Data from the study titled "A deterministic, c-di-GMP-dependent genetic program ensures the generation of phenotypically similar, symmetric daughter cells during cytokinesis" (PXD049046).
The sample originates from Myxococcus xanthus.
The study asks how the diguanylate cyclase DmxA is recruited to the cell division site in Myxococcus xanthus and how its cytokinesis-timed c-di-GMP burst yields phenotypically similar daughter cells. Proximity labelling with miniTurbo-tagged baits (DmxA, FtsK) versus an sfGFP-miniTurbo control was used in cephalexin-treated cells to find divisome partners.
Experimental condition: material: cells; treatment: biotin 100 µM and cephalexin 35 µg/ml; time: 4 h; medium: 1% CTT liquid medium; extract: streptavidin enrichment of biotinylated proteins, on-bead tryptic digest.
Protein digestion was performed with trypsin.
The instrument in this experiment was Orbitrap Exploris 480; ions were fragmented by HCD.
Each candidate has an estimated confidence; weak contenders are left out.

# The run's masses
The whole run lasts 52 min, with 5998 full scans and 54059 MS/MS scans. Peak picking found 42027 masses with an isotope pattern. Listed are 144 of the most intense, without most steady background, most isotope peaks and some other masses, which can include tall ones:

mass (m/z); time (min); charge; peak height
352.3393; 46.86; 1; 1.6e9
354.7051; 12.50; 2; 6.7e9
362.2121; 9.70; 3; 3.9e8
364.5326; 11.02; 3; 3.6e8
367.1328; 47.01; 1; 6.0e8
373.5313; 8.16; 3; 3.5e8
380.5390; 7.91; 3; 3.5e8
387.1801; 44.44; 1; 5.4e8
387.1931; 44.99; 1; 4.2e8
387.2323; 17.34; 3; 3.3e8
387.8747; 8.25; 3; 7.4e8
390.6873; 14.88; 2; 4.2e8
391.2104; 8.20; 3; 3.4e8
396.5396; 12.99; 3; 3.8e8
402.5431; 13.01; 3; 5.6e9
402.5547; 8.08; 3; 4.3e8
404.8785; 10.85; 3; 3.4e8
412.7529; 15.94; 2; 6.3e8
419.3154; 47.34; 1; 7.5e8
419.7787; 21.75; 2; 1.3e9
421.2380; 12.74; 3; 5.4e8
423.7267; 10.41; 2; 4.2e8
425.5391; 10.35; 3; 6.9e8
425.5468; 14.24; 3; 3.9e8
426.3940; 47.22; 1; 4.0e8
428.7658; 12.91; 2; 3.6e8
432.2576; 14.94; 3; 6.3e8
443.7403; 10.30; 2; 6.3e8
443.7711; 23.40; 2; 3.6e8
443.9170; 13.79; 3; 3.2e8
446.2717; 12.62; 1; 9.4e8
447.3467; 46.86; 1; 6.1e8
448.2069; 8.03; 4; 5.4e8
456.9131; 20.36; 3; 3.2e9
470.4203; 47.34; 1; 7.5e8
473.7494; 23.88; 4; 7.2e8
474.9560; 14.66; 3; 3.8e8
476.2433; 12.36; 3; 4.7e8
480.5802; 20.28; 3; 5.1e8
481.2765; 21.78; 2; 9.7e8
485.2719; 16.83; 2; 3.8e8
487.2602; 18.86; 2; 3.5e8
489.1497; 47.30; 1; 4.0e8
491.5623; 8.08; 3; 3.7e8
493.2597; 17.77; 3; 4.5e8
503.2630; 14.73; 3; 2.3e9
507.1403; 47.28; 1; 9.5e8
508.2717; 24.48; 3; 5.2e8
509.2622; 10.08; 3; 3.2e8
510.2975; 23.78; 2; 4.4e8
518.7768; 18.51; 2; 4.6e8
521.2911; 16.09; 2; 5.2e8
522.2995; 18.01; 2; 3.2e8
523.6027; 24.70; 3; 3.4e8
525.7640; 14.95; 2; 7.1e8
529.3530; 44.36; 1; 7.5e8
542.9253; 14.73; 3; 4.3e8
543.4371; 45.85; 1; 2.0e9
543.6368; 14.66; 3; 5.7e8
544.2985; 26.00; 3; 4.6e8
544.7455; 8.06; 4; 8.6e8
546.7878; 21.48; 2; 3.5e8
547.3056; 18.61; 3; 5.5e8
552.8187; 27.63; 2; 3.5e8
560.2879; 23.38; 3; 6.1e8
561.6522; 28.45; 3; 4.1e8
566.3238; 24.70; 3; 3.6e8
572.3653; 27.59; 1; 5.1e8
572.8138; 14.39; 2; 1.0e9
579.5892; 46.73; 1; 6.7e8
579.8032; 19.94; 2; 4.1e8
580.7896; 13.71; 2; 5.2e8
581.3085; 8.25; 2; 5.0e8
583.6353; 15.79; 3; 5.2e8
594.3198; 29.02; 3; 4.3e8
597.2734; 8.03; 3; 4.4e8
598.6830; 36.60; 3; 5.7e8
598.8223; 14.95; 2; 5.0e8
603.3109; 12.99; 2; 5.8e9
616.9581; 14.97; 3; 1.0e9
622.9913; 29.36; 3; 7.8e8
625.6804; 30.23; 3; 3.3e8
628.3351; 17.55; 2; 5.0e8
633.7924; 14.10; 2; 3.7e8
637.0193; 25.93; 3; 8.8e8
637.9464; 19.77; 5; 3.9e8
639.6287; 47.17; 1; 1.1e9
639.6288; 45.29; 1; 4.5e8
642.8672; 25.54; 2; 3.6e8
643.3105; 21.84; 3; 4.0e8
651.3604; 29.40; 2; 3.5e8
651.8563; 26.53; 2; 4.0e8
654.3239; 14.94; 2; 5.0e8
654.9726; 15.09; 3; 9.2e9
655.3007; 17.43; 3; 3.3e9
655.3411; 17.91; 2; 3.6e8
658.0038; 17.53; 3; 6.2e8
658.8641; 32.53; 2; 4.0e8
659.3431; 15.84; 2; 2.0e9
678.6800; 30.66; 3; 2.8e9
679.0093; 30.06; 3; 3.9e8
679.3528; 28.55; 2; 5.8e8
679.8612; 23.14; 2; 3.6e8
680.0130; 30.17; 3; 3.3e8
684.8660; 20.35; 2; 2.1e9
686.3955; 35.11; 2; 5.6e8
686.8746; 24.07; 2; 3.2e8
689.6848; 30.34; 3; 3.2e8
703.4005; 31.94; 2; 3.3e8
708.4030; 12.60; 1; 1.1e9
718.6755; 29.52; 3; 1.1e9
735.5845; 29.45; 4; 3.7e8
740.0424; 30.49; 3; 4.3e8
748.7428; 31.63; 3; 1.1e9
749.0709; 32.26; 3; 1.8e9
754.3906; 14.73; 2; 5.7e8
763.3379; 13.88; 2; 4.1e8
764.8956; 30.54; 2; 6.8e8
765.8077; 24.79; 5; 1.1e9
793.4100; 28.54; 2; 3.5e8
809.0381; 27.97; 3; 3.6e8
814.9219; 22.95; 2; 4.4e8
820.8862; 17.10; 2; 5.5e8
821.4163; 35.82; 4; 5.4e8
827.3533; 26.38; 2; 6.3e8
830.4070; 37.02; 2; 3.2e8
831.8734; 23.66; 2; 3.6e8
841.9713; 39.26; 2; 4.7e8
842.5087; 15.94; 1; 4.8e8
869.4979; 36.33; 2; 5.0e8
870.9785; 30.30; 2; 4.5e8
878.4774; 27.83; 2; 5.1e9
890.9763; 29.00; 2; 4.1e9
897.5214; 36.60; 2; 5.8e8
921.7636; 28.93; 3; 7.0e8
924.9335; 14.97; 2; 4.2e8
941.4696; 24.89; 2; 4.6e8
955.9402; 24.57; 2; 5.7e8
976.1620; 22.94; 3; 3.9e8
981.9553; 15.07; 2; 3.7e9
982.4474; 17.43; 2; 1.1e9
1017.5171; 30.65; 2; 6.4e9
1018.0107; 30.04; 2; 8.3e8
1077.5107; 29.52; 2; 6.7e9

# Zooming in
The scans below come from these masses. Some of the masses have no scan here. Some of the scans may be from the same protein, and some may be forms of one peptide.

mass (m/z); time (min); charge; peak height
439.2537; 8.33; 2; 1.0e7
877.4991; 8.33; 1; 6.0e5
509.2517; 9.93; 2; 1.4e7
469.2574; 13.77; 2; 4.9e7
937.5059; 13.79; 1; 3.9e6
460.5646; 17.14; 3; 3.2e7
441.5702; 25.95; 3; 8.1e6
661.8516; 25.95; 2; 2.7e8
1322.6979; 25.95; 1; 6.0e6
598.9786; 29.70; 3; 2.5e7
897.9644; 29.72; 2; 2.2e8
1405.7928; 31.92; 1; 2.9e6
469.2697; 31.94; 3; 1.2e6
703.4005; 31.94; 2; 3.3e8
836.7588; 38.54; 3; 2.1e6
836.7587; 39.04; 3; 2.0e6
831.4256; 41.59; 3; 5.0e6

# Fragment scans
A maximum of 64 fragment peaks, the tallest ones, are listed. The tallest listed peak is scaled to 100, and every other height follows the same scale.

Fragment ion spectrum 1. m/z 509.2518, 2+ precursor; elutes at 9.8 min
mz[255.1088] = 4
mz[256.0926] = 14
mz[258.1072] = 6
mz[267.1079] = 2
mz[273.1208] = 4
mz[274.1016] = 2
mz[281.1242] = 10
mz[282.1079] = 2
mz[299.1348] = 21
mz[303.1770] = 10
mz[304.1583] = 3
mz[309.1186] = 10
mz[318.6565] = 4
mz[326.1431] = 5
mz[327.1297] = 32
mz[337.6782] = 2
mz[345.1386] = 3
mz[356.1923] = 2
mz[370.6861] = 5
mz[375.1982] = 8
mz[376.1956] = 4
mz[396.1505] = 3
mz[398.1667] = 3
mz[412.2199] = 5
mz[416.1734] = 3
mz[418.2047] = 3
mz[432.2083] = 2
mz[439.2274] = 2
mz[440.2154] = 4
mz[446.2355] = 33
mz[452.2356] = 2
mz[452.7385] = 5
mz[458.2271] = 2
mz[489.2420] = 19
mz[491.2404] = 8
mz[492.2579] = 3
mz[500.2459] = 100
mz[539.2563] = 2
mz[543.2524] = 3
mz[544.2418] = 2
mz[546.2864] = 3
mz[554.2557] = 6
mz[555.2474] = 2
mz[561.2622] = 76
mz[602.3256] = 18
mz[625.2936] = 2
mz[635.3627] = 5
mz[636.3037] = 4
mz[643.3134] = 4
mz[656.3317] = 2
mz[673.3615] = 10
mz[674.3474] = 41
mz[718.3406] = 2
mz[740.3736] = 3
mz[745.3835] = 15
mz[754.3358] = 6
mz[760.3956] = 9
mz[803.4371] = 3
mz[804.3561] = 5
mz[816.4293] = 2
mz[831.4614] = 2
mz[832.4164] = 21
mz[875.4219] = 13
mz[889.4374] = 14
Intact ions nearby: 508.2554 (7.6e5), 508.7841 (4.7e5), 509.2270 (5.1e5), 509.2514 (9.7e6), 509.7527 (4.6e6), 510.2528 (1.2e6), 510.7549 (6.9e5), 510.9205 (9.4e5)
Best match: QGSALDAEAR
Reliability: 0.99
Annotation:
mz[255.1088] = 4 [b3-H2O]
mz[256.0926] = 14 [b3-NH3]
mz[258.1072] = 6 [?]
mz[267.1079] = 2 [?]
mz[273.1208] = 4 [b3]
mz[274.1016] = 2 [?]
mz[281.1242] = 10 [?]
mz[282.1079] = 2 [?]
mz[299.1348] = 21 [?]
mz[303.1770] = 10 [?]
mz[304.1583] = 3 [?]
mz[309.1186] = 10 [?]
mz[318.6565] = 4 [?]
mz[326.1431] = 5 [b4-H2O]
mz[327.1297] = 32 [b4-NH3]
mz[337.6782] = 2 [y6 2+]
mz[345.1386] = 3 [?]
mz[356.1923] = 2 [?]
mz[370.6861] = 5 [?]
mz[375.1982] = 8 [y3]
mz[376.1956] = 4 [?]
mz[396.1505] = 3 [?]
mz[398.1667] = 3 [?]
mz[412.2199] = 5 [?]
mz[416.1734] = 3 [?]
mz[418.2047] = 3 [?]
mz[432.2083] = 2 [?]
mz[439.2274] = 2 [b5-H2O]
mz[440.2154] = 4 [b5-NH3]
mz[446.2355] = 33 [y4]
mz[452.2356] = 2 [?]
mz[452.7385] = 5 [?]
mz[458.2271] = 2 [?]
mz[489.2420] = 19 [?]
mz[491.2404] = 8 [?]
mz[492.2579] = 3 [?]
mz[500.2459] = 100 [precursor-H2O 2+]
mz[539.2563] = 2 [?]
mz[543.2524] = 3 [y5-H2O]
mz[544.2418] = 2 [y5-NH3]
mz[546.2864] = 3 [?]
mz[554.2557] = 6 [b6-H2O]
mz[555.2474] = 2 [?]
mz[561.2622] = 76 [y5]
mz[602.3256] = 18 [?]
mz[625.2936] = 2 [b7-H2O]
mz[635.3627] = 5 [?]
mz[636.3037] = 4 [?]
mz[643.3134] = 4 [?]
mz[656.3317] = 2 [y6-H2O]
mz[673.3615] = 10 [?]
mz[674.3474] = 41 [y6]
mz[718.3406] = 2 [?]
mz[740.3736] = 3 [?]
mz[745.3835] = 15 [y7]
mz[754.3358] = 6 [b8-H2O]
mz[760.3956] = 9 [?]
mz[803.4371] = 3 [?]
mz[804.3561] = 5 [?]
mz[816.4293] = 2 [?]
mz[831.4614] = 2 [?]
mz[832.4164] = 21 [y8]
mz[875.4219] = 13 [?]
mz[889.4374] = 14 [y9]
Probable co-eluting peptide: AADSAIADGAR (2+, m/z 509.25): b3 258.1072, y3 303.1770, b4 345.1386, y4 418.2047, y5 489.2420, y6 602.3256, y7 673.3615, y8 760.3956, y9 875.4219

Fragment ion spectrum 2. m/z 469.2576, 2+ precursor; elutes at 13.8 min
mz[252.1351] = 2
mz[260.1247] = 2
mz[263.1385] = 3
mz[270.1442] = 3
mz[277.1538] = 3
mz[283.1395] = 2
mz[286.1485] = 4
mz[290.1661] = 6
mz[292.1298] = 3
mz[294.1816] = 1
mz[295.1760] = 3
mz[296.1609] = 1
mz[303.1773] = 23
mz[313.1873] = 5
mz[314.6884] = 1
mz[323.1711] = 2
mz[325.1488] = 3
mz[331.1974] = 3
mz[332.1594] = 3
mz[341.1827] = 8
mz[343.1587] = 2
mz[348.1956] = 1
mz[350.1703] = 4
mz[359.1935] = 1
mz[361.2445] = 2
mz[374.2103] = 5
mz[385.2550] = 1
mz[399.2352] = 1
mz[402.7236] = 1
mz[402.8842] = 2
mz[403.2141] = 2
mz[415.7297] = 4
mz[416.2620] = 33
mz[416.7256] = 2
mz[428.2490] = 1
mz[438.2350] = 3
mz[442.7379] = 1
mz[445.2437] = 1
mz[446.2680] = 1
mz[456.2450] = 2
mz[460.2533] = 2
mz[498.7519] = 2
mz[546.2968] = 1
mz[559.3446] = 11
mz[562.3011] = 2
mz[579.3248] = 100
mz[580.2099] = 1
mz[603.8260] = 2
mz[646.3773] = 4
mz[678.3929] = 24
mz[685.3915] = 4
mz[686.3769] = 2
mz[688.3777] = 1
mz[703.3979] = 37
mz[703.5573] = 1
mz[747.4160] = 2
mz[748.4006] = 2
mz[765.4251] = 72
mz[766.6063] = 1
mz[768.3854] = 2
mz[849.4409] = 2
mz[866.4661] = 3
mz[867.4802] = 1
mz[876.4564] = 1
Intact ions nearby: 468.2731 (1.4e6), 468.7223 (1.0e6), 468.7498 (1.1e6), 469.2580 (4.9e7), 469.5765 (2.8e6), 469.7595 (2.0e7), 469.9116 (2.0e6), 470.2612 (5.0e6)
Best match: ATSVYLAGR
Reliability: 0.99
Annotation:
mz[252.1351] = 2 [?]
mz[260.1247] = 2 [b3]
mz[263.1385] = 3 [internal VY]
mz[270.1442] = 3 [?]
mz[277.1538] = 3 [internal YL]
mz[283.1395] = 2 [?]
mz[286.1485] = 4 [y3-NH3]
mz[290.1661] = 6 [y5 2+]
mz[292.1298] = 3 [?]
mz[294.1816] = 1 [?]
mz[295.1760] = 3 [?]
mz[296.1609] = 1 [?]
mz[303.1773] = 23 [y3]
mz[313.1873] = 5 [?]
mz[314.6884] = 1 [?]
mz[323.1711] = 2 [?]
mz[325.1488] = 3 [?]
mz[331.1974] = 3 [a4]
mz[332.1594] = 3 [internal SVY-H2O]
mz[341.1827] = 8 [b4-H2O]
mz[343.1587] = 2 [?]
mz[348.1956] = 1 [?]
mz[350.1703] = 4 [internal SVY]
mz[359.1935] = 1 [b4]
mz[361.2445] = 2 [?]
mz[374.2103] = 5 [y7-H2O 2+]
mz[385.2550] = 1 [?]
mz[399.2352] = 1 [y4-NH3]
mz[402.7236] = 1 [?]
mz[402.8842] = 2 [?]
mz[403.2141] = 2 [?]
mz[415.7297] = 4 [?]
mz[416.2620] = 33 [y4]
mz[416.7256] = 2 [?]
mz[428.2490] = 1 [?]
mz[438.2350] = 3 [?]
mz[442.7379] = 1 [?]
mz[445.2437] = 1 [?]
mz[446.2680] = 1 [?]
mz[456.2450] = 2 [?]
mz[460.2533] = 2 [precursor-H2O 2+]
mz[498.7519] = 2 [?]
mz[546.2968] = 1 [?]
mz[559.3446] = 11 [?]
mz[562.3011] = 2 [y5-NH3]
mz[579.3248] = 100 [y5]
mz[580.2099] = 1 [?]
mz[603.8260] = 2 [?]
mz[646.3773] = 4 [?]
mz[678.3929] = 24 [y6]
mz[685.3915] = 4 [?]
mz[686.3769] = 2 [?]
mz[688.3777] = 1 [?]
mz[703.3979] = 37 [?]
mz[703.5573] = 1 [?]
mz[747.4160] = 2 [y7-H2O]
mz[748.4006] = 2 [y7-NH3]
mz[765.4251] = 72 [y7]
mz[766.6063] = 1 [?]
mz[768.3854] = 2 [?]
mz[849.4409] = 2 [y8-NH3]
mz[866.4661] = 3 [y8]
mz[867.4802] = 1 [?]
mz[876.4564] = 1 [?]
Probable co-eluting peptide: SFGSPTITK (2+, m/z 469.25): b3 292.1298, y3 361.2445, y5 559.3446, y6 646.3773, y7 703.3979

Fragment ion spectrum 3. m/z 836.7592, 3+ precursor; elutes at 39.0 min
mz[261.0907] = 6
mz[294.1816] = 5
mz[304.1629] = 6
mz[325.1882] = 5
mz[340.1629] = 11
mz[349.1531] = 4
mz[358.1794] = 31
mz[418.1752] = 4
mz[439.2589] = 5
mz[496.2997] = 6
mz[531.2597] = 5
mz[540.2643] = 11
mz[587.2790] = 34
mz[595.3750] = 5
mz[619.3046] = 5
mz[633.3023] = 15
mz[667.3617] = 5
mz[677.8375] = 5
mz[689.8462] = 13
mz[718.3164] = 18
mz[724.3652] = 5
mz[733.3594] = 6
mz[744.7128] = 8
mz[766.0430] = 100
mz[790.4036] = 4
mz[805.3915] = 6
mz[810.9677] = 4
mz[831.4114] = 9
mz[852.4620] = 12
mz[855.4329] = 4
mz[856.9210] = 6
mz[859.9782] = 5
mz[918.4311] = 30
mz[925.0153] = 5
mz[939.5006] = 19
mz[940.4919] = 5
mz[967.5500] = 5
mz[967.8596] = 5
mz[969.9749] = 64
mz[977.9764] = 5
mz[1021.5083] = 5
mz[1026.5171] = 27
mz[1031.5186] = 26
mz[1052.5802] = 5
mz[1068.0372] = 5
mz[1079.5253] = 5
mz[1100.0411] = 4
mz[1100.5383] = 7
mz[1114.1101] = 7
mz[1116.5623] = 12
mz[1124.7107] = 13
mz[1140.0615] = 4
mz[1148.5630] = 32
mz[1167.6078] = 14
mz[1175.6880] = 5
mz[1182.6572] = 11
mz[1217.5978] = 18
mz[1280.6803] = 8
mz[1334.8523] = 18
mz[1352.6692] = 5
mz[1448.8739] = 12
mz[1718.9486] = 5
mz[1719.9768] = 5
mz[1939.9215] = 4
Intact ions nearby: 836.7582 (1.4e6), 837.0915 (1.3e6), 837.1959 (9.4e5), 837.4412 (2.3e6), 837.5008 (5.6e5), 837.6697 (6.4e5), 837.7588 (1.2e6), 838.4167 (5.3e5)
Best match: VLPM[Oxidation]LPEALSSHWLSLMPGEER
Reliability: 0.99
Annotation:
mz[261.0907] = 6 [?]
mz[294.1816] = 5 [?]
mz[304.1629] = 6 [y2]
mz[325.1882] = 5 [?]
mz[340.1629] = 11 [?]
mz[349.1531] = 4 [?]
mz[358.1794] = 31 [internal LPM[Oxidation]]
mz[418.1752] = 4 [?]
mz[439.2589] = 5 [?]
mz[496.2997] = 6 [?]
mz[531.2597] = 5 [?]
mz[540.2643] = 11 [?]
mz[587.2790] = 34 [y5]
mz[595.3750] = 5 [?]
mz[619.3046] = 5 [?]
mz[633.3023] = 15 [?]
mz[667.3617] = 5 [?]
mz[677.8375] = 5 [y11 2+]
mz[689.8462] = 13 [?]
mz[718.3164] = 18 [y6]
mz[724.3652] = 5 [?]
mz[733.3594] = 6 [?]
mz[744.7128] = 8 [?]
mz[766.0430] = 100 [y20 3+]
mz[790.4036] = 4 [?]
mz[805.3915] = 6 [?]
mz[810.9677] = 4 [?]
mz[831.4114] = 9 [y7]
mz[852.4620] = 12 [?]
mz[855.4329] = 4 [?]
mz[856.9210] = 6 [y15 2+]
mz[859.9782] = 5 [?]
mz[918.4311] = 30 [y8]
mz[925.0153] = 5 [?]
mz[939.5006] = 19 [?]
mz[940.4919] = 5 [?]
mz[967.5500] = 5 [?]
mz[967.8596] = 5 [?]
mz[969.9749] = 64 [y17 2+]
mz[977.9764] = 5 [?]
mz[1021.5083] = 5 [?]
mz[1026.5171] = 27 [y18 2+]
mz[1031.5186] = 26 [y9]
mz[1052.5802] = 5 [?]
mz[1068.0372] = 5 [y19-CH4SO 2+]
mz[1079.5253] = 5 [?]
mz[1100.0411] = 4 [y19 2+]
mz[1100.5383] = 7 [y19 2+ 13C]
mz[1114.1101] = 7 [?]
mz[1116.5623] = 12 [y20-CH4SO 2+]
mz[1124.7107] = 13 [?]
mz[1140.0615] = 4 [y20-NH3 2+]
mz[1148.5630] = 32 [y20 2+]
mz[1167.6078] = 14 [?]
mz[1175.6880] = 5 [?]
mz[1182.6572] = 11 [?]
mz[1217.5978] = 18 [y10]
mz[1280.6803] = 8 [?]
mz[1334.8523] = 18 [?]
mz[1352.6692] = 5 [?]
mz[1448.8739] = 12 [?]
mz[1718.9486] = 5 [?]
mz[1719.9768] = 5 [?]
mz[1939.9215] = 4 [?]
Probable co-eluting peptide: MEGGAPVQVIHPPSQVPIEVLDLSGEAVAHLR (4+, m/z 837.20): b2 261.0907, y4 496.2997, y9 939.5006, y10 1052.5802, y11 1167.6078, y16 1718.9486

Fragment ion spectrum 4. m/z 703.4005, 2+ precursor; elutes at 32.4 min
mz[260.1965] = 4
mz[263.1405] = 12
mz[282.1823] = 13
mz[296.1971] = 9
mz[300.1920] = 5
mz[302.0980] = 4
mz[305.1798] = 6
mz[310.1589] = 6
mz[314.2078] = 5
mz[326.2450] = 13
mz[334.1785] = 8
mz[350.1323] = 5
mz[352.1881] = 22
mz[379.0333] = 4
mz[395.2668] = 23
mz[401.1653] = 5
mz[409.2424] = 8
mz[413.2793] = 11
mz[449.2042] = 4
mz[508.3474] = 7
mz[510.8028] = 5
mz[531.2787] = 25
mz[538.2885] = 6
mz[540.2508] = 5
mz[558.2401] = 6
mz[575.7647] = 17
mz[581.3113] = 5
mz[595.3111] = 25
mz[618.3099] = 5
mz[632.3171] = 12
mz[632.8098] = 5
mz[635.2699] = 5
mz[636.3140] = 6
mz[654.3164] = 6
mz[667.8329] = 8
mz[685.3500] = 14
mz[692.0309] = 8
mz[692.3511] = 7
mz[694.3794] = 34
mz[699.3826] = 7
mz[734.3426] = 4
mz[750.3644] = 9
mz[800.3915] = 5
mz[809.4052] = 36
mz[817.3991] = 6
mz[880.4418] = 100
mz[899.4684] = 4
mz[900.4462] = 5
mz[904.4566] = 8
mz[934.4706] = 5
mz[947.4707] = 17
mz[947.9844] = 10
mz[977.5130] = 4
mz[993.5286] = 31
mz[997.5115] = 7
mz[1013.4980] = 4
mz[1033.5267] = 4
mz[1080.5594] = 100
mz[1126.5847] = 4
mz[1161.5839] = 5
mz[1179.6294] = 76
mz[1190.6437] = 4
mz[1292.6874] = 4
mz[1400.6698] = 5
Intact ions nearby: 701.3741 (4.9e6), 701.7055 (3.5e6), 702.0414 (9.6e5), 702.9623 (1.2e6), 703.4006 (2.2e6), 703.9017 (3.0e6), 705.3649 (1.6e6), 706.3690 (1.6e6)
Best match: LLVSIADVGEYVK
Reliability: 0.99
Annotation:
mz[260.1965] = 4 [?]
mz[263.1405] = 12 [internal YV]
mz[282.1823] = 13 [internal LVS-H2O]
mz[296.1971] = 9 [?]
mz[300.1920] = 5 [internal LVS]
mz[302.0980] = 4 [?]
mz[305.1798] = 6 [?]
mz[310.1589] = 6 [?]
mz[314.2078] = 5 [?]
mz[326.2450] = 13 [b3]
mz[334.1785] = 8 [?]
mz[350.1323] = 5 [?]
mz[352.1881] = 22 [?]
mz[379.0333] = 4 [?]
mz[395.2668] = 23 [b4-H2O]
mz[401.1653] = 5 [internal DVGE]
mz[409.2424] = 8 [y3]
mz[413.2793] = 11 [b4]
mz[449.2042] = 4 [internal VGEY]
mz[508.3474] = 7 [b5-H2O]
mz[510.8028] = 5 [?]
mz[531.2787] = 25 [?]
mz[538.2885] = 6 [y4]
mz[540.2508] = 5 [?]
mz[558.2401] = 6 [?]
mz[575.7647] = 17 [?]
mz[581.3113] = 5 [y11-H2O 2+]
mz[595.3111] = 25 [y5]
mz[618.3099] = 5 [?]
mz[632.3171] = 12 [?]
mz[632.8098] = 5 [?]
mz[635.2699] = 5 [?]
mz[636.3140] = 6 [?]
mz[654.3164] = 6 [?]
mz[667.8329] = 8 [?]
mz[685.3500] = 14 [?]
mz[692.0309] = 8 [?]
mz[692.3511] = 7 [?]
mz[694.3794] = 34 [y6]
mz[699.3826] = 7 [?]
mz[734.3426] = 4 [?]
mz[750.3644] = 9 [?]
mz[800.3915] = 5 [?]
mz[809.4052] = 36 [y7]
mz[817.3991] = 6 [?]
mz[880.4418] = 100 [y8]
mz[899.4684] = 4 [?]
mz[900.4462] = 5 [?]
mz[904.4566] = 8 [?]
mz[934.4706] = 5 [?]
mz[947.4707] = 17 [?]
mz[947.9844] = 10 [?]
mz[977.5130] = 4 [?]
mz[993.5286] = 31 [y9]
mz[997.5115] = 7 [?]
mz[1013.4980] = 4 [?]
mz[1033.5267] = 4 [?]
mz[1080.5594] = 100 [y10]
mz[1126.5847] = 4 [?]
mz[1161.5839] = 5 [?]
mz[1179.6294] = 76 [y11]
mz[1190.6437] = 4 [?]
mz[1292.6874] = 4 [?]
mz[1400.6698] = 5 [?]

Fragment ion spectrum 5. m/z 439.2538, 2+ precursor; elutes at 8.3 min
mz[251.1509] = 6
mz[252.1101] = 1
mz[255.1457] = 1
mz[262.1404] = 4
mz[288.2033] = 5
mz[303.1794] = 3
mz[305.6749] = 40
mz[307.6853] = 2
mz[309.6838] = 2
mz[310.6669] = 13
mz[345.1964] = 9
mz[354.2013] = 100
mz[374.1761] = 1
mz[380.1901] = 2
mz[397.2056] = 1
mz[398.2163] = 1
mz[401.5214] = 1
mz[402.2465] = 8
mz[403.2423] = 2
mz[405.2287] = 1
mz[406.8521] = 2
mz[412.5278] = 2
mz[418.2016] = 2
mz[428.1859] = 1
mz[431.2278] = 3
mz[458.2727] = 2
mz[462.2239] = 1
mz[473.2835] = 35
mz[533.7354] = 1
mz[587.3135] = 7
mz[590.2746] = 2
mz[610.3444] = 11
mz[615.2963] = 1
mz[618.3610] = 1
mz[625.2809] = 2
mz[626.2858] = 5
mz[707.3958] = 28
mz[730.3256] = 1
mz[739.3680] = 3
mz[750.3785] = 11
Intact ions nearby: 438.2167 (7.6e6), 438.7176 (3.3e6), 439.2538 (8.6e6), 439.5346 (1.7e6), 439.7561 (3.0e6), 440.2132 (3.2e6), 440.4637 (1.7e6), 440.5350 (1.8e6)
Best match: AVPHAVGAR
Reliability: 0.99
Annotation:
mz[251.1509] = 6 [?]
mz[252.1101] = 1 [?]
mz[255.1457] = 1 [?]
mz[262.1404] = 4 [?]
mz[288.2033] = 5 [?]
mz[303.1794] = 3 [y3]
mz[305.6749] = 40 [y6 2+]
mz[307.6853] = 2 [?]
mz[309.6838] = 2 [?]
mz[310.6669] = 13 [?]
mz[345.1964] = 9 [?]
mz[354.2013] = 100 [y7 2+]
mz[374.1761] = 1 [?]
mz[380.1901] = 2 [?]
mz[397.2056] = 1 [?]
mz[398.2163] = 1 [?]
mz[401.5214] = 1 [?]
mz[402.2465] = 8 [y4]
mz[403.2423] = 2 [?]
mz[405.2287] = 1 [b4]
mz[406.8521] = 2 [?]
mz[412.5278] = 2 [?]
mz[418.2016] = 2 [?]
mz[428.1859] = 1 [?]
mz[431.2278] = 3 [?]
mz[458.2727] = 2 [?]
mz[462.2239] = 1 [?]
mz[473.2835] = 35 [y5]
mz[533.7354] = 1 [?]
mz[587.3135] = 7 [?]
mz[590.2746] = 2 [?]
mz[610.3444] = 11 [y6]
mz[615.2963] = 1 [?]
mz[618.3610] = 1 [?]
mz[625.2809] = 2 [?]
mz[626.2858] = 5 [?]
mz[707.3958] = 28 [y7]
mz[730.3256] = 1 [?]
mz[739.3680] = 3 [?]
mz[750.3785] = 11 [?]

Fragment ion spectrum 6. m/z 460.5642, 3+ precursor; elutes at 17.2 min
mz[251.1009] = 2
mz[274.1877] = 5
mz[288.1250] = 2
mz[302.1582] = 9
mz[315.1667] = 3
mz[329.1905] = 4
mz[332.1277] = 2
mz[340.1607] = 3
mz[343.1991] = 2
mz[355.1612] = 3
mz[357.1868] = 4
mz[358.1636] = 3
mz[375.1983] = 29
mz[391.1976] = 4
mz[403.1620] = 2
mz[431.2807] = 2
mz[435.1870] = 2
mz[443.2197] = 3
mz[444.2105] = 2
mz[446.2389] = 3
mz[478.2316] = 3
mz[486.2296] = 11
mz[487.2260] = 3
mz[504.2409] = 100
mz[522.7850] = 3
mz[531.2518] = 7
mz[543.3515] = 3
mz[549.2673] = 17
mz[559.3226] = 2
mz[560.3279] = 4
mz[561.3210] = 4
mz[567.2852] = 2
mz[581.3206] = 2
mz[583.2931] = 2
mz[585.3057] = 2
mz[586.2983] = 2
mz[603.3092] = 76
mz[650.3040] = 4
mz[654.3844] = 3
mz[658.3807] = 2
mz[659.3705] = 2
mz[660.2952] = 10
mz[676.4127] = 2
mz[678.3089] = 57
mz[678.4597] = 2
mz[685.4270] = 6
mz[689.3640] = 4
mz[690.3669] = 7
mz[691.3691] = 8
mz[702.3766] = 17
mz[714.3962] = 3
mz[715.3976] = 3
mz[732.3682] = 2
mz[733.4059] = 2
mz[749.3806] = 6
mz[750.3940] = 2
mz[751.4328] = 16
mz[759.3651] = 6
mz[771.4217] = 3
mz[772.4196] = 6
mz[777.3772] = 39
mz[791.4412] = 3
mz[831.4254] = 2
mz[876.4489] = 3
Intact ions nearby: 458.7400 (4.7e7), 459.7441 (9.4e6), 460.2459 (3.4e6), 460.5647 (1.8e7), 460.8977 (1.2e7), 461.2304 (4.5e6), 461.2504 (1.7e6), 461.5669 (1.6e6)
Best match: KDFSAEVVEEAR
Reliability: 0.99
Annotation:
mz[251.1009] = 2 [?]
mz[274.1877] = 5 [?]
mz[288.1250] = 2 [?]
mz[302.1582] = 9 [y5 2+]
mz[315.1667] = 3 [?]
mz[329.1905] = 4 [?]
mz[332.1277] = 2 [?]
mz[340.1607] = 3 [?]
mz[343.1991] = 2 [?]
mz[355.1612] = 3 [?]
mz[357.1868] = 4 [y3-H2O]
mz[358.1636] = 3 [internal VEE]
mz[375.1983] = 29 [y3]
mz[391.1976] = 4 [b3]
mz[403.1620] = 2 [?]
mz[431.2807] = 2 [?]
mz[435.1870] = 2 [internal FSAE]
mz[443.2197] = 3 [y8-NH3 2+]
mz[444.2105] = 2 [?]
mz[446.2389] = 3 [?]
mz[478.2316] = 3 [b4]
mz[486.2296] = 11 [y4-H2O]
mz[487.2260] = 3 [?]
mz[504.2409] = 100 [y4]
mz[522.7850] = 3 [?]
mz[531.2518] = 7 [b5-H2O]
mz[543.3515] = 3 [?]
mz[549.2673] = 17 [b5]
mz[559.3226] = 2 [?]
mz[560.3279] = 4 [?]
mz[561.3210] = 4 [?]
mz[567.2852] = 2 [?]
mz[581.3206] = 2 [?]
mz[583.2931] = 2 [?]
mz[585.3057] = 2 [?]
mz[586.2983] = 2 [?]
mz[603.3092] = 76 [y5]
mz[650.3040] = 4 [?]
mz[654.3844] = 3 [?]
mz[658.3807] = 2 [?]
mz[659.3705] = 2 [?]
mz[660.2952] = 10 [b6-H2O]
mz[676.4127] = 2 [?]
mz[678.3089] = 57 [b6]
mz[678.4597] = 2 [?]
mz[685.4270] = 6 [?]
mz[689.3640] = 4 [?]
mz[690.3669] = 7 [?]
mz[691.3691] = 8 [?]
mz[702.3766] = 17 [y6]
mz[714.3962] = 3 [?]
mz[715.3976] = 3 [?]
mz[732.3682] = 2 [?]
mz[733.4059] = 2 [?]
mz[749.3806] = 6 [a7]
mz[750.3940] = 2 [?]
mz[751.4328] = 16 [?]
mz[759.3651] = 6 [b7-H2O]
mz[771.4217] = 3 [?]
mz[772.4196] = 6 [?]
mz[777.3772] = 39 [b7]
mz[791.4412] = 3 [?]
mz[831.4254] = 2 [y7]
mz[876.4489] = 3 [b8]

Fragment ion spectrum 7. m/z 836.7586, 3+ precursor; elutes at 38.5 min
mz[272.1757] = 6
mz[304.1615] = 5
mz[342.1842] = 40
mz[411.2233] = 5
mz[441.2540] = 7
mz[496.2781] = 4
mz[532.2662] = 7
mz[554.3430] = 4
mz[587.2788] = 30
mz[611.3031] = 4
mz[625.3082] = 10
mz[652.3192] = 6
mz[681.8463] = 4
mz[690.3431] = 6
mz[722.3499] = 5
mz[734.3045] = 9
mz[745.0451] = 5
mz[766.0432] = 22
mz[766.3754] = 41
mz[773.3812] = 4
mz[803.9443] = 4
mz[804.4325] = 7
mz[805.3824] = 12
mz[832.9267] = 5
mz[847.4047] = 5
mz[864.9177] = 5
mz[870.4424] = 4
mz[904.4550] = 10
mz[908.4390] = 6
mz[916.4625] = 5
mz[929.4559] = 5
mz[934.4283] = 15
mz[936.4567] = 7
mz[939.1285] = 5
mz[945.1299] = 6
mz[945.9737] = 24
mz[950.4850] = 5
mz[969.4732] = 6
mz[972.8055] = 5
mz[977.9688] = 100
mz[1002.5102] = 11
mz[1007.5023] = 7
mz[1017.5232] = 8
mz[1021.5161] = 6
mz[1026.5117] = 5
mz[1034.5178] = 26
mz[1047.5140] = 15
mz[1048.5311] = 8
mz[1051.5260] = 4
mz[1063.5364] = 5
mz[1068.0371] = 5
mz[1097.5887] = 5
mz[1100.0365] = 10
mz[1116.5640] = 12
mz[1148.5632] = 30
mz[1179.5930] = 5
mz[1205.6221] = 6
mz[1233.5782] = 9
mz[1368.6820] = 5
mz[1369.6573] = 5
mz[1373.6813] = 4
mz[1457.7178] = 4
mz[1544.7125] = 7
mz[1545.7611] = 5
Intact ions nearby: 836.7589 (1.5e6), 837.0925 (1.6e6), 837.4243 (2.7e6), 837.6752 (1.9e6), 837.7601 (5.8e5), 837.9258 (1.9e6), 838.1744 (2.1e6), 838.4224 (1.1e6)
The same precursor as scan 3. A modification may sit on another residue here, which would move the fragments between the two sites. Recurring here: that scan's y2, y5, y19 2+, y20 2+ and y20 3+.
Best match: VLPMLPEALSSHWLSLM[Oxidation]PGEER
Reliability: 0.99
Annotation:
mz[272.1757] = 6 [?]
mz[304.1615] = 5 [y2]
mz[342.1842] = 40 [internal LPM]
mz[411.2233] = 5 [internal LPEA]
mz[441.2540] = 7 [b4]
mz[496.2781] = 4 [?]
mz[532.2662] = 7 [?]
mz[554.3430] = 4 [b5]
mz[587.2788] = 30 [y5]
mz[611.3031] = 4 [?]
mz[625.3082] = 10 [?]
mz[652.3192] = 6 [?]
mz[681.8463] = 4 [?]
mz[690.3431] = 6 [?]
mz[722.3499] = 5 [?]
mz[734.3045] = 9 [y6]
mz[745.0451] = 5 [?]
mz[766.0432] = 22 [y20 3+]
mz[766.3754] = 41 [y20 3+ 13C]
mz[773.3812] = 4 [?]
mz[803.9443] = 4 [?]
mz[804.4325] = 7 [?]
mz[805.3824] = 12 [?]
mz[832.9267] = 5 [y15-CH4SO 2+]
mz[847.4047] = 5 [y7]
mz[864.9177] = 5 [y15 2+]
mz[870.4424] = 4 [?]
mz[904.4550] = 10 [?]
mz[908.4390] = 6 [?]
mz[916.4625] = 5 [?]
mz[929.4559] = 5 [y16 2+]
mz[934.4283] = 15 [y8]
mz[936.4567] = 7 [?]
mz[939.1285] = 5 [?]
mz[945.1299] = 6 [?]
mz[945.9737] = 24 [y17-CH4SO 2+]
mz[950.4850] = 5 [?]
mz[969.4732] = 6 [y17-NH3 2+]
mz[972.8055] = 5 [?]
mz[977.9688] = 100 [y17 2+]
mz[1002.5102] = 11 [y18-CH4SO 2+]
mz[1007.5023] = 7 [?]
mz[1017.5232] = 8 [?]
mz[1021.5161] = 6 [?]
mz[1026.5117] = 5 [?]
mz[1034.5178] = 26 [y18 2+]
mz[1047.5140] = 15 [y9]
mz[1048.5311] = 8 [?]
mz[1051.5260] = 4 [?]
mz[1063.5364] = 5 [?]
mz[1068.0371] = 5 [y19-CH4SO 2+]
mz[1097.5887] = 5 [?]
mz[1100.0365] = 10 [y19 2+]
mz[1116.5640] = 12 [y20-CH4SO 2+]
mz[1148.5632] = 30 [y20 2+]
mz[1179.5930] = 5 [?]
mz[1205.6221] = 6 [?]
mz[1233.5782] = 9 [y10]
mz[1368.6820] = 5 [?]
mz[1369.6573] = 5 [?]
mz[1373.6813] = 4 [?]
mz[1457.7178] = 4 [?]
mz[1544.7125] = 7 [y13]
mz[1545.7611] = 5 [?]

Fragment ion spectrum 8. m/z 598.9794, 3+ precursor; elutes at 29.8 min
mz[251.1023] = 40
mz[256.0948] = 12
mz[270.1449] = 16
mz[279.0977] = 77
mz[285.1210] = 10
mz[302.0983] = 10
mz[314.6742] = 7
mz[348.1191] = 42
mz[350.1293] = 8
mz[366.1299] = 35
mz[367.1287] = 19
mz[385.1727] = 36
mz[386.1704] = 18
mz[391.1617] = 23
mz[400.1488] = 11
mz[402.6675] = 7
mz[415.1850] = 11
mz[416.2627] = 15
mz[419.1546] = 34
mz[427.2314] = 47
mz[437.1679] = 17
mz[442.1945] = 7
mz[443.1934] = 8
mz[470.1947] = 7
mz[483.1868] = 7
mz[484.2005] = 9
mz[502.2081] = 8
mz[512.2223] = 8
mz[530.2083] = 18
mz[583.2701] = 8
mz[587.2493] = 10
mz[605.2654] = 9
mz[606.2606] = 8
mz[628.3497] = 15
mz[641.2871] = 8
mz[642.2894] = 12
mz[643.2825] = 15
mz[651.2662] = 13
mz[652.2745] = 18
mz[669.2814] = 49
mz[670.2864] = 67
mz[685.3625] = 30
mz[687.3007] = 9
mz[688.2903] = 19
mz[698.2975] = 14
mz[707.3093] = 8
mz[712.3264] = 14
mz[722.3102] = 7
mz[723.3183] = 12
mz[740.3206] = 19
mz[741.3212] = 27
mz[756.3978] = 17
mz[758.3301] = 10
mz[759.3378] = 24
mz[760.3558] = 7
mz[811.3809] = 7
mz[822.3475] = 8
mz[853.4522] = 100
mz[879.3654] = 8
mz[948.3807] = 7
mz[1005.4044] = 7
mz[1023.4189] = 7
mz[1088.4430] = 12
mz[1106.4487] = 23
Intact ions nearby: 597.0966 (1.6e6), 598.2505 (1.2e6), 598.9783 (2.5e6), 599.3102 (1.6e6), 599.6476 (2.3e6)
Best match: DIDDAISVLPAGPDGALR
Reliability: 0.90
Annotation:
mz[251.1023] = 40 [?]
mz[256.0948] = 12 [?]
mz[270.1449] = 16 [?]
mz[279.0977] = 77 [?]
mz[285.1210] = 10 [?]
mz[302.0983] = 10 [internal DDA]
mz[314.6742] = 7 [y6 2+]
mz[348.1191] = 42 [?]
mz[350.1293] = 8 [?]
mz[366.1299] = 35 [?]
mz[367.1287] = 19 [?]
mz[385.1727] = 36 [?]
mz[386.1704] = 18 [?]
mz[391.1617] = 23 [?]
mz[400.1488] = 11 [?]
mz[402.6675] = 7 [?]
mz[415.1850] = 11 [internal IDDA]
mz[416.2627] = 15 [y4]
mz[419.1546] = 34 [?]
mz[427.2314] = 47 [y9 2+]
mz[437.1679] = 17 [?]
mz[442.1945] = 7 [?]
mz[443.1934] = 8 [?]
mz[470.1947] = 7 [?]
mz[483.1868] = 7 [?]
mz[484.2005] = 9 [?]
mz[502.2081] = 8 [?]
mz[512.2223] = 8 [?]
mz[530.2083] = 18 [b5]
mz[583.2701] = 8 [?]
mz[587.2493] = 10 [?]
mz[605.2654] = 9 [?]
mz[606.2606] = 8 [?]
mz[628.3497] = 15 [y6]
mz[641.2871] = 8 [?]
mz[642.2894] = 12 [?]
mz[643.2825] = 15 [b6]
mz[651.2662] = 13 [?]
mz[652.2745] = 18 [?]
mz[669.2814] = 49 [?]
mz[670.2864] = 67 [?]
mz[685.3625] = 30 [y7]
mz[687.3007] = 9 [?]
mz[688.2903] = 19 [?]
mz[698.2975] = 14 [?]
mz[707.3093] = 8 [?]
mz[712.3264] = 14 [b7-H2O]
mz[722.3102] = 7 [?]
mz[723.3183] = 12 [?]
mz[740.3206] = 19 [?]
mz[741.3212] = 27 [?]
mz[756.3978] = 17 [y8]
mz[758.3301] = 10 [?]
mz[759.3378] = 24 [?]
mz[760.3558] = 7 [?]
mz[811.3809] = 7 [b8-H2O]
mz[822.3475] = 8 [?]
mz[853.4522] = 100 [y9]
mz[879.3654] = 8 [?]
mz[948.3807] = 7 [?]
mz[1005.4044] = 7 [?]
mz[1023.4189] = 7 [?]
mz[1088.4430] = 12 [?]
mz[1106.4487] = 23 [?]

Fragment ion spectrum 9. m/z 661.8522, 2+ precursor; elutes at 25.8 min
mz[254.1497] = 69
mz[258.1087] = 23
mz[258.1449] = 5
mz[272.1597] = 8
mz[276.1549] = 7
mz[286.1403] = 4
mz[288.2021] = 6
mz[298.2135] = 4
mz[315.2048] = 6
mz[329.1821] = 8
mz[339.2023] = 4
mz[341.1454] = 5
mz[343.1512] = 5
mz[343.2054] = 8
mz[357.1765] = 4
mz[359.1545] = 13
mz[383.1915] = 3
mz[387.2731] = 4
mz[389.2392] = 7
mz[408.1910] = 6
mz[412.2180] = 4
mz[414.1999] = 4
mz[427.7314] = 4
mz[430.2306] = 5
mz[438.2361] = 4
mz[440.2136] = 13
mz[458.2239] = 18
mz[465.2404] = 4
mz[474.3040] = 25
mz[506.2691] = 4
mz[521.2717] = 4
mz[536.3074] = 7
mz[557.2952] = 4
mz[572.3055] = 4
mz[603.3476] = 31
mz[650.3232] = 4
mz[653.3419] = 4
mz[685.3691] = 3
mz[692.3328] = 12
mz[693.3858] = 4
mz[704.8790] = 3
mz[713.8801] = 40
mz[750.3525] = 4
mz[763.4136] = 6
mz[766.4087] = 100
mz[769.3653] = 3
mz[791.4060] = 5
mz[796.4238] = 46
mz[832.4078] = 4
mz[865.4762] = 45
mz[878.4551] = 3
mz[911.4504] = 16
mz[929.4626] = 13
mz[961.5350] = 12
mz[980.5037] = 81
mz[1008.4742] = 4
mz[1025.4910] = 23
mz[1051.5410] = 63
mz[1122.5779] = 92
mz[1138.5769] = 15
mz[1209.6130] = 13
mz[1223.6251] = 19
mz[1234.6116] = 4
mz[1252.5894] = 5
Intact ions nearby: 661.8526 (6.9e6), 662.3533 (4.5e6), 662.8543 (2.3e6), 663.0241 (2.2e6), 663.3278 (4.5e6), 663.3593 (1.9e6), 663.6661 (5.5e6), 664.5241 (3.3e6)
Best match: VTAADVYESVIR
Reliability: 0.99
Annotation:
mz[254.1497] = 69 [b3-H2O]
mz[258.1087] = 23 [internal AAD]
mz[258.1449] = 5 [?]
mz[272.1597] = 8 [b3]
mz[276.1549] = 7 [?]
mz[286.1403] = 4 [internal ADV]
mz[288.2021] = 6 [y2]
mz[298.2135] = 4 [?]
mz[315.2048] = 6 [?]
mz[329.1821] = 8 [?]
mz[339.2023] = 4 [?]
mz[341.1454] = 5 [?]
mz[343.1512] = 5 [?]
mz[343.2054] = 8 [?]
mz[357.1765] = 4 [internal AADV]
mz[359.1545] = 13 [internal TAAD]
mz[383.1915] = 3 [?]
mz[387.2731] = 4 [y3]
mz[389.2392] = 7 [?]
mz[408.1910] = 6 [?]
mz[412.2180] = 4 [?]
mz[414.1999] = 4 [?]
mz[427.7314] = 4 [?]
mz[430.2306] = 5 [a5]
mz[438.2361] = 4 [?]
mz[440.2136] = 13 [b5-H2O]
mz[458.2239] = 18 [b5]
mz[465.2404] = 4 [?]
mz[474.3040] = 25 [y4]
mz[506.2691] = 4 [?]
mz[521.2717] = 4 [?]
mz[536.3074] = 7 [?]
mz[557.2952] = 4 [b6]
mz[572.3055] = 4 [?]
mz[603.3476] = 31 [y5]
mz[650.3232] = 4 [?]
mz[653.3419] = 4 [precursor-NH3 2+]
mz[685.3691] = 3 [?]
mz[692.3328] = 12 [?]
mz[693.3858] = 4 [?]
mz[704.8790] = 3 [?]
mz[713.8801] = 40 [?]
mz[750.3525] = 4 [?]
mz[763.4136] = 6 [?]
mz[766.4087] = 100 [y6]
mz[769.3653] = 3 [?]
mz[791.4060] = 5 [?]
mz[796.4238] = 46 [?]
mz[832.4078] = 4 [?]
mz[865.4762] = 45 [y7]
mz[878.4551] = 3 [?]
mz[911.4504] = 16 [?]
mz[929.4626] = 13 [?]
mz[961.5350] = 12 [?]
mz[980.5037] = 81 [y8]
mz[1008.4742] = 4 [?]
mz[1025.4910] = 23 [?]
mz[1051.5410] = 63 [y9]
mz[1122.5779] = 92 [y10]
mz[1138.5769] = 15 [?]
mz[1209.6130] = 13 [?]
mz[1223.6251] = 19 [y11]
mz[1234.6116] = 4 [?]
mz[1252.5894] = 5 [?]

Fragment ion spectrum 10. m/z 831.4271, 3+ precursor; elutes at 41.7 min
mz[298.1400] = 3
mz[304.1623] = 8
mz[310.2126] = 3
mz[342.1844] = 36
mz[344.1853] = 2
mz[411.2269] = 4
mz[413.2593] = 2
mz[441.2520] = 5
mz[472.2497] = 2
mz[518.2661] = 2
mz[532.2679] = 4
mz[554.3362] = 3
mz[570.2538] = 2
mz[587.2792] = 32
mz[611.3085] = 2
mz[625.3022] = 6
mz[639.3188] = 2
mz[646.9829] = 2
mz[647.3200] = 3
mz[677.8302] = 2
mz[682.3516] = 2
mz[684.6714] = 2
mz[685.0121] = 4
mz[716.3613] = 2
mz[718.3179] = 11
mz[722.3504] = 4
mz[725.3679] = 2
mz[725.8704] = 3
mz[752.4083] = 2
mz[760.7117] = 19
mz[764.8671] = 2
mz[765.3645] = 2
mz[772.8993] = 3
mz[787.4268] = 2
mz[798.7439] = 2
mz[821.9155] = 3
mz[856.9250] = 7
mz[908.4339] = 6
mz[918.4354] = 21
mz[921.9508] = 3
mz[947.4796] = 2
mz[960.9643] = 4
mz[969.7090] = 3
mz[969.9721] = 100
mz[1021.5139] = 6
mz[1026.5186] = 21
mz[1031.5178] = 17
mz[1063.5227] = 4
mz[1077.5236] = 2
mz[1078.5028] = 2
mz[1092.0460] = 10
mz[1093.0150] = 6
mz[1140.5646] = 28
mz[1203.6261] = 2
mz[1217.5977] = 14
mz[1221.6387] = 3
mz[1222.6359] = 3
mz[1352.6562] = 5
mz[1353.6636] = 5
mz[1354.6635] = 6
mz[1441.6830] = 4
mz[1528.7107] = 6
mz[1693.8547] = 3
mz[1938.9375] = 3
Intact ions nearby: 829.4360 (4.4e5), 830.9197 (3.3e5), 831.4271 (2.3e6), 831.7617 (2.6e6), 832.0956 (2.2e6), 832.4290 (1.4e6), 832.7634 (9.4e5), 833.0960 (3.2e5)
Relative to scan 7, the neutral mass is about 15.99 Da lighter. The peaks in common include that scan's b4, b5, y2 and y5. Moved by the same mass: that scan's y6 to 718.3179, y8 to 918.4354, y9 to 1031.5178, y10 to 1217.5977, y13 to 1528.7107.
Best match: VLPMLPEALSSHWLSLMPGEER
Reliability: 0.99
Annotation:
mz[298.1400] = 3 [internal PEA]
mz[304.1623] = 8 [y2]
mz[310.2126] = 3 [b3]
mz[342.1844] = 36 [internal LPM]
mz[344.1853] = 2 [?]
mz[411.2269] = 4 [internal LPEA]
mz[413.2593] = 2 [a4]
mz[441.2520] = 5 [b4]
mz[472.2497] = 2 [?]
mz[518.2661] = 2 [?]
mz[532.2679] = 4 [?]
mz[554.3362] = 3 [b5]
mz[570.2538] = 2 [y5-NH3]
mz[587.2792] = 32 [y5]
mz[611.3085] = 2 [?]
mz[625.3022] = 6 [?]
mz[639.3188] = 2 [internal PMLPEA]
mz[646.9829] = 2 [?]
mz[647.3200] = 3 [?]
mz[677.8302] = 2 [y11 2+]
mz[682.3516] = 2 [?]
mz[684.6714] = 2 [?]
mz[685.0121] = 4 [?]
mz[716.3613] = 2 [?]
mz[718.3179] = 11 [y6]
mz[722.3504] = 4 [?]
mz[725.3679] = 2 [?]
mz[725.8704] = 3 [?]
mz[752.4083] = 2 [?]
mz[760.7117] = 19 [y20 3+]
mz[764.8671] = 2 [y13 2+]
mz[765.3645] = 2 [y13 2+ 13C]
mz[772.8993] = 3 [?]
mz[787.4268] = 2 [?]
mz[798.7439] = 2 [?]
mz[821.9155] = 3 [?]
mz[856.9250] = 7 [y15 2+]
mz[908.4339] = 6 [?]
mz[918.4354] = 21 [y8]
mz[921.9508] = 3 [?]
mz[947.4796] = 2 [?]
mz[960.9643] = 4 [y17-H2O 2+]
mz[969.7090] = 3 [?]
mz[969.9721] = 100 [y17 2+]
mz[1021.5139] = 6 [?]
mz[1026.5186] = 21 [y18 2+]
mz[1031.5178] = 17 [y9]
mz[1063.5227] = 4 [?]
mz[1077.5236] = 2 [?]
mz[1078.5028] = 2 [?]
mz[1092.0460] = 10 [y19 2+]
mz[1093.0150] = 6 [?]
mz[1140.5646] = 28 [y20 2+]
mz[1203.6261] = 2 [?]
mz[1217.5977] = 14 [y10]
mz[1221.6387] = 3 [?]
mz[1222.6359] = 3 [?]
mz[1352.6562] = 5 [?]
mz[1353.6636] = 5 [?]
mz[1354.6635] = 6 [y11]
mz[1441.6830] = 4 [y12]
mz[1528.7107] = 6 [y13]
mz[1693.8547] = 3 [?]
mz[1938.9375] = 3 [y17]

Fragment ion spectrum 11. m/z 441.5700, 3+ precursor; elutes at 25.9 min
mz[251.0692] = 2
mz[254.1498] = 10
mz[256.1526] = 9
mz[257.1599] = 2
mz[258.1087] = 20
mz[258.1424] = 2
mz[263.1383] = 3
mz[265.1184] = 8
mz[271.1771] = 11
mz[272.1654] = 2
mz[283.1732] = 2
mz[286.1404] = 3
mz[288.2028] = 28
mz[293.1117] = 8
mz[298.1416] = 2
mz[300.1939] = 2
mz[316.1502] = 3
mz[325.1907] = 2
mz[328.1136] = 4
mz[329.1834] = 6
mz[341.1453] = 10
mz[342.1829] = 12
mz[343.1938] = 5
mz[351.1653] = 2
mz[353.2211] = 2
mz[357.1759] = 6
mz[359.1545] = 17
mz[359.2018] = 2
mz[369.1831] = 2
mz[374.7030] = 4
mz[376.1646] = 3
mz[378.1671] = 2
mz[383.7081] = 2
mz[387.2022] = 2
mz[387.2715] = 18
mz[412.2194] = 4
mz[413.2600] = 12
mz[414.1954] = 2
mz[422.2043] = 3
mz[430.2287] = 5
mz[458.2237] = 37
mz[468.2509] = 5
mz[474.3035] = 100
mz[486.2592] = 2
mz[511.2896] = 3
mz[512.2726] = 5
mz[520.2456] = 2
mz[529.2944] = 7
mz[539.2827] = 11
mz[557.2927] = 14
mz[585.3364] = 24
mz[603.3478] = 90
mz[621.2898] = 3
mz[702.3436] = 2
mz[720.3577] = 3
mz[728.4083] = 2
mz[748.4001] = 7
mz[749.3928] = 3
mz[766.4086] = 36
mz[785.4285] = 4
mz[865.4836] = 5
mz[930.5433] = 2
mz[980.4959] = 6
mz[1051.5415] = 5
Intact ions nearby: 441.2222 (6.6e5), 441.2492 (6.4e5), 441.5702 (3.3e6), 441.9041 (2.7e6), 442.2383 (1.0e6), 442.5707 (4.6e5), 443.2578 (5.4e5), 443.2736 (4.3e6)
The same neutral mass as scan 9, at another charge and at about the same time. Shared peaks include scan 9's y2, y3, y4, y5, y6, y7, y8 and y9.
Best match: VTAADVYESVIR
Reliability: 0.99
Annotation:
mz[251.0692] = 2 [?]
mz[254.1498] = 10 [b3-H2O]
mz[256.1526] = 9 [?]
mz[257.1599] = 2 [?]
mz[258.1087] = 20 [internal AAD]
mz[258.1424] = 2 [?]
mz[263.1383] = 3 [internal VY]
mz[265.1184] = 8 [internal YE-CO]
mz[271.1771] = 11 [y2-NH3]
mz[272.1654] = 2 [?]
mz[283.1732] = 2 [?]
mz[286.1404] = 3 [internal ADV]
mz[288.2028] = 28 [y2]
mz[293.1117] = 8 [internal YE]
mz[298.1416] = 2 [internal ESV-H2O]
mz[300.1939] = 2 [internal SVI]
mz[316.1502] = 3 [internal ESV]
mz[325.1907] = 2 [b4-H2O]
mz[328.1136] = 4 [?]
mz[329.1834] = 6 [?]
mz[341.1453] = 10 [?]
mz[342.1829] = 12 [?]
mz[343.1938] = 5 [b4]
mz[351.1653] = 2 [?]
mz[353.2211] = 2 [?]
mz[357.1759] = 6 [internal AADV]
mz[359.1545] = 17 [internal TAAD]
mz[359.2018] = 2 [?]
mz[369.1831] = 2 [?]
mz[374.7030] = 4 [y6-H2O 2+]
mz[376.1646] = 3 [?]
mz[378.1671] = 2 [internal DVY]
mz[383.7081] = 2 [y6 2+]
mz[387.2022] = 2 [?]
mz[387.2715] = 18 [y3]
mz[412.2194] = 4 [?]
mz[413.2600] = 12 [?]
mz[414.1954] = 2 [?]
mz[422.2043] = 3 [?]
mz[430.2287] = 5 [a5]
mz[458.2237] = 37 [b5]
mz[468.2509] = 5 [?]
mz[474.3035] = 100 [y4]
mz[486.2592] = 2 [?]
mz[511.2896] = 3 [?]
mz[512.2726] = 5 [?]
mz[520.2456] = 2 [?]
mz[529.2944] = 7 [a6]
mz[539.2827] = 11 [b6-H2O]
mz[557.2927] = 14 [b6]
mz[585.3364] = 24 [y5-H2O]
mz[603.3478] = 90 [y5]
mz[621.2898] = 3 [?]
mz[702.3436] = 2 [b7-H2O]
mz[720.3577] = 3 [b7]
mz[728.4083] = 2 [?]
mz[748.4001] = 7 [y6-H2O]
mz[749.3928] = 3 [?]
mz[766.4086] = 36 [y6]
mz[785.4285] = 4 [?]
mz[865.4836] = 5 [y7]
mz[930.5433] = 2 [?]
mz[980.4959] = 6 [y8]
mz[1051.5415] = 5 [y9]

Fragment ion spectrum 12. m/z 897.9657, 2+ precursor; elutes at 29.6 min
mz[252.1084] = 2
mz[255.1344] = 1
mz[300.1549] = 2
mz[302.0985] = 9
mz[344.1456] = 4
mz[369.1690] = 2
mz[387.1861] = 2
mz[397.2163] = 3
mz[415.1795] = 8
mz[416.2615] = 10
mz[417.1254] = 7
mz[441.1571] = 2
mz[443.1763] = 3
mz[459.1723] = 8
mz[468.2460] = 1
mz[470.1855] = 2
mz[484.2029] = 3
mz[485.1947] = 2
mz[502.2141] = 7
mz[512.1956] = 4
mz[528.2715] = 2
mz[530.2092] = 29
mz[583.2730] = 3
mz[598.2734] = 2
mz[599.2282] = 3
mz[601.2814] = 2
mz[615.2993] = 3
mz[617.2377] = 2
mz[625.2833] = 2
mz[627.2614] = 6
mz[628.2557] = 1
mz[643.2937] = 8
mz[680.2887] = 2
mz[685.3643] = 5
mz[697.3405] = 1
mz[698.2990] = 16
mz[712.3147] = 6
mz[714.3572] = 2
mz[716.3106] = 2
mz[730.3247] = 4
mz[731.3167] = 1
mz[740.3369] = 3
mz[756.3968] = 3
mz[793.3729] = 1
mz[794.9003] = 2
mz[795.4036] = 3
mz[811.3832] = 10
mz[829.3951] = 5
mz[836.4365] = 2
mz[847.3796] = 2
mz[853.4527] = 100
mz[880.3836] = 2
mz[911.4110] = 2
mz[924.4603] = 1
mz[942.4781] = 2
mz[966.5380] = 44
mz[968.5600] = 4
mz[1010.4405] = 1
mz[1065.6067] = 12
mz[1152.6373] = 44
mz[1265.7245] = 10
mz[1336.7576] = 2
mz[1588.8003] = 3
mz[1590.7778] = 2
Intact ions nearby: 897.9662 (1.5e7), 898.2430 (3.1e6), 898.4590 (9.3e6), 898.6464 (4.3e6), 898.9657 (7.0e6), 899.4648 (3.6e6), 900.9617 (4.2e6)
Same neutral mass as scan 8, in a different charge state and at about the same time. Recurring here: that scan's b5, b6, y4, y7, y8 and y9.
Best match: DIDDAISVLPAGPDGALR
Reliability: 0.99
Annotation:
mz[252.1084] = 2 [?]
mz[255.1344] = 1 [?]
mz[300.1549] = 2 [internal DAI]
mz[302.0985] = 9 [internal DDA]
mz[344.1456] = 4 [b3]
mz[369.1690] = 2 [?]
mz[387.1861] = 2 [internal DAIS]
mz[397.2163] = 3 [?]
mz[415.1795] = 8 [internal IDDA]
mz[416.2615] = 10 [y4]
mz[417.1254] = 7 [?]
mz[441.1571] = 2 [b4-H2O]
mz[443.1763] = 3 [?]
mz[459.1723] = 8 [b4]
mz[468.2460] = 1 [?]
mz[470.1855] = 2 [?]
mz[484.2029] = 3 [?]
mz[485.1947] = 2 [?]
mz[502.2141] = 7 [a5]
mz[512.1956] = 4 [b5-H2O]
mz[528.2715] = 2 [?]
mz[530.2092] = 29 [b5]
mz[583.2730] = 3 [?]
mz[598.2734] = 2 [?]
mz[599.2282] = 3 [?]
mz[601.2814] = 2 [?]
mz[615.2993] = 3 [a6]
mz[617.2377] = 2 [?]
mz[625.2833] = 2 [b6-H2O]
mz[627.2614] = 6 [?]
mz[628.2557] = 1 [?]
mz[643.2937] = 8 [b6]
mz[680.2887] = 2 [?]
mz[685.3643] = 5 [y7]
mz[697.3405] = 1 [?]
mz[698.2990] = 16 [?]
mz[712.3147] = 6 [b7-H2O]
mz[714.3572] = 2 [?]
mz[716.3106] = 2 [?]
mz[730.3247] = 4 [b7]
mz[731.3167] = 1 [?]
mz[740.3369] = 3 [?]
mz[756.3968] = 3 [y8]
mz[793.3729] = 1 [?]
mz[794.9003] = 2 [?]
mz[795.4036] = 3 [?]
mz[811.3832] = 10 [b8-H2O]
mz[829.3951] = 5 [b8]
mz[836.4365] = 2 [?]
mz[847.3796] = 2 [?]
mz[853.4527] = 100 [y9]
mz[880.3836] = 2 [?]
mz[911.4110] = 2 [?]
mz[924.4603] = 1 [b9-H2O]
mz[942.4781] = 2 [b9]
mz[966.5380] = 44 [y10]
mz[968.5600] = 4 [?]
mz[1010.4405] = 1 [?]
mz[1065.6067] = 12 [y11]
mz[1152.6373] = 44 [y12]
mz[1265.7245] = 10 [y13]
mz[1336.7576] = 2 [y14]
mz[1588.8003] = 3 [?]
mz[1590.7778] = 2 [?]

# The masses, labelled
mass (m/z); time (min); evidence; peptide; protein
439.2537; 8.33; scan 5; AVPHAVGAR; exoribonuclease II (Q1DGB6)
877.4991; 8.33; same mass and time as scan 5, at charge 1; AVPHAVGAR; exoribonuclease II (Q1DGB6)
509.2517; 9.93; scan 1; QGSALDAEAR; exoribonuclease II (Q1DGB6)
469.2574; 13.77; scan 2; ATSVYLAGR; exoribonuclease II (Q1DGB6)
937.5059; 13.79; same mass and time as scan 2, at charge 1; ATSVYLAGR; exoribonuclease II (Q1DGB6)
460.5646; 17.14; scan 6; KDFSAEVVEEAR; exoribonuclease II (Q1DGB6)
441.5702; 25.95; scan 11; VTAADVYESVIR; exoribonuclease II (Q1DGB6)
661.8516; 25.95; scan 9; VTAADVYESVIR; exoribonuclease II (Q1DGB6)
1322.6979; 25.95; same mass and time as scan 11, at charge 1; VTAADVYESVIR; exoribonuclease II (Q1DGB6)
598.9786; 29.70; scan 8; DIDDAISVLPAGPDGALR; exoribonuclease II (Q1DGB6)
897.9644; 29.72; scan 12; DIDDAISVLPAGPDGALR; exoribonuclease II (Q1DGB6)
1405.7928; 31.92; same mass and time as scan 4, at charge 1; LLVSIADVGEYVK; exoribonuclease II (Q1DGB6)
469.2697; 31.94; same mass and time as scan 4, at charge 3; LLVSIADVGEYVK; exoribonuclease II (Q1DGB6)
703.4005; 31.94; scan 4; LLVSIADVGEYVK; exoribonuclease II (Q1DGB6)
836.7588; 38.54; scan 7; VLPMLPEALSSHWLSLM[Oxidation]PGEER; exoribonuclease II (Q1DGB6)
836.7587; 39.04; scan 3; VLPM[Oxidation]LPEALSSHWLSLMPGEER; exoribonuclease II (Q1DGB6)
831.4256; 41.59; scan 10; VLPMLPEALSSHWLSLMPGEER; exoribonuclease II (Q1DGB6)

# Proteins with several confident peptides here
- Scans 1, 2, 3, 4, 5, 6, 7, 8, 9, 10, 11 and 12: 8 peptides of exoribonuclease II (MXAN_0024, Q1DGB6). These scans cover residues 153-164, 168-176, 194-234, 237-267 and 282-293 of its 631 residues.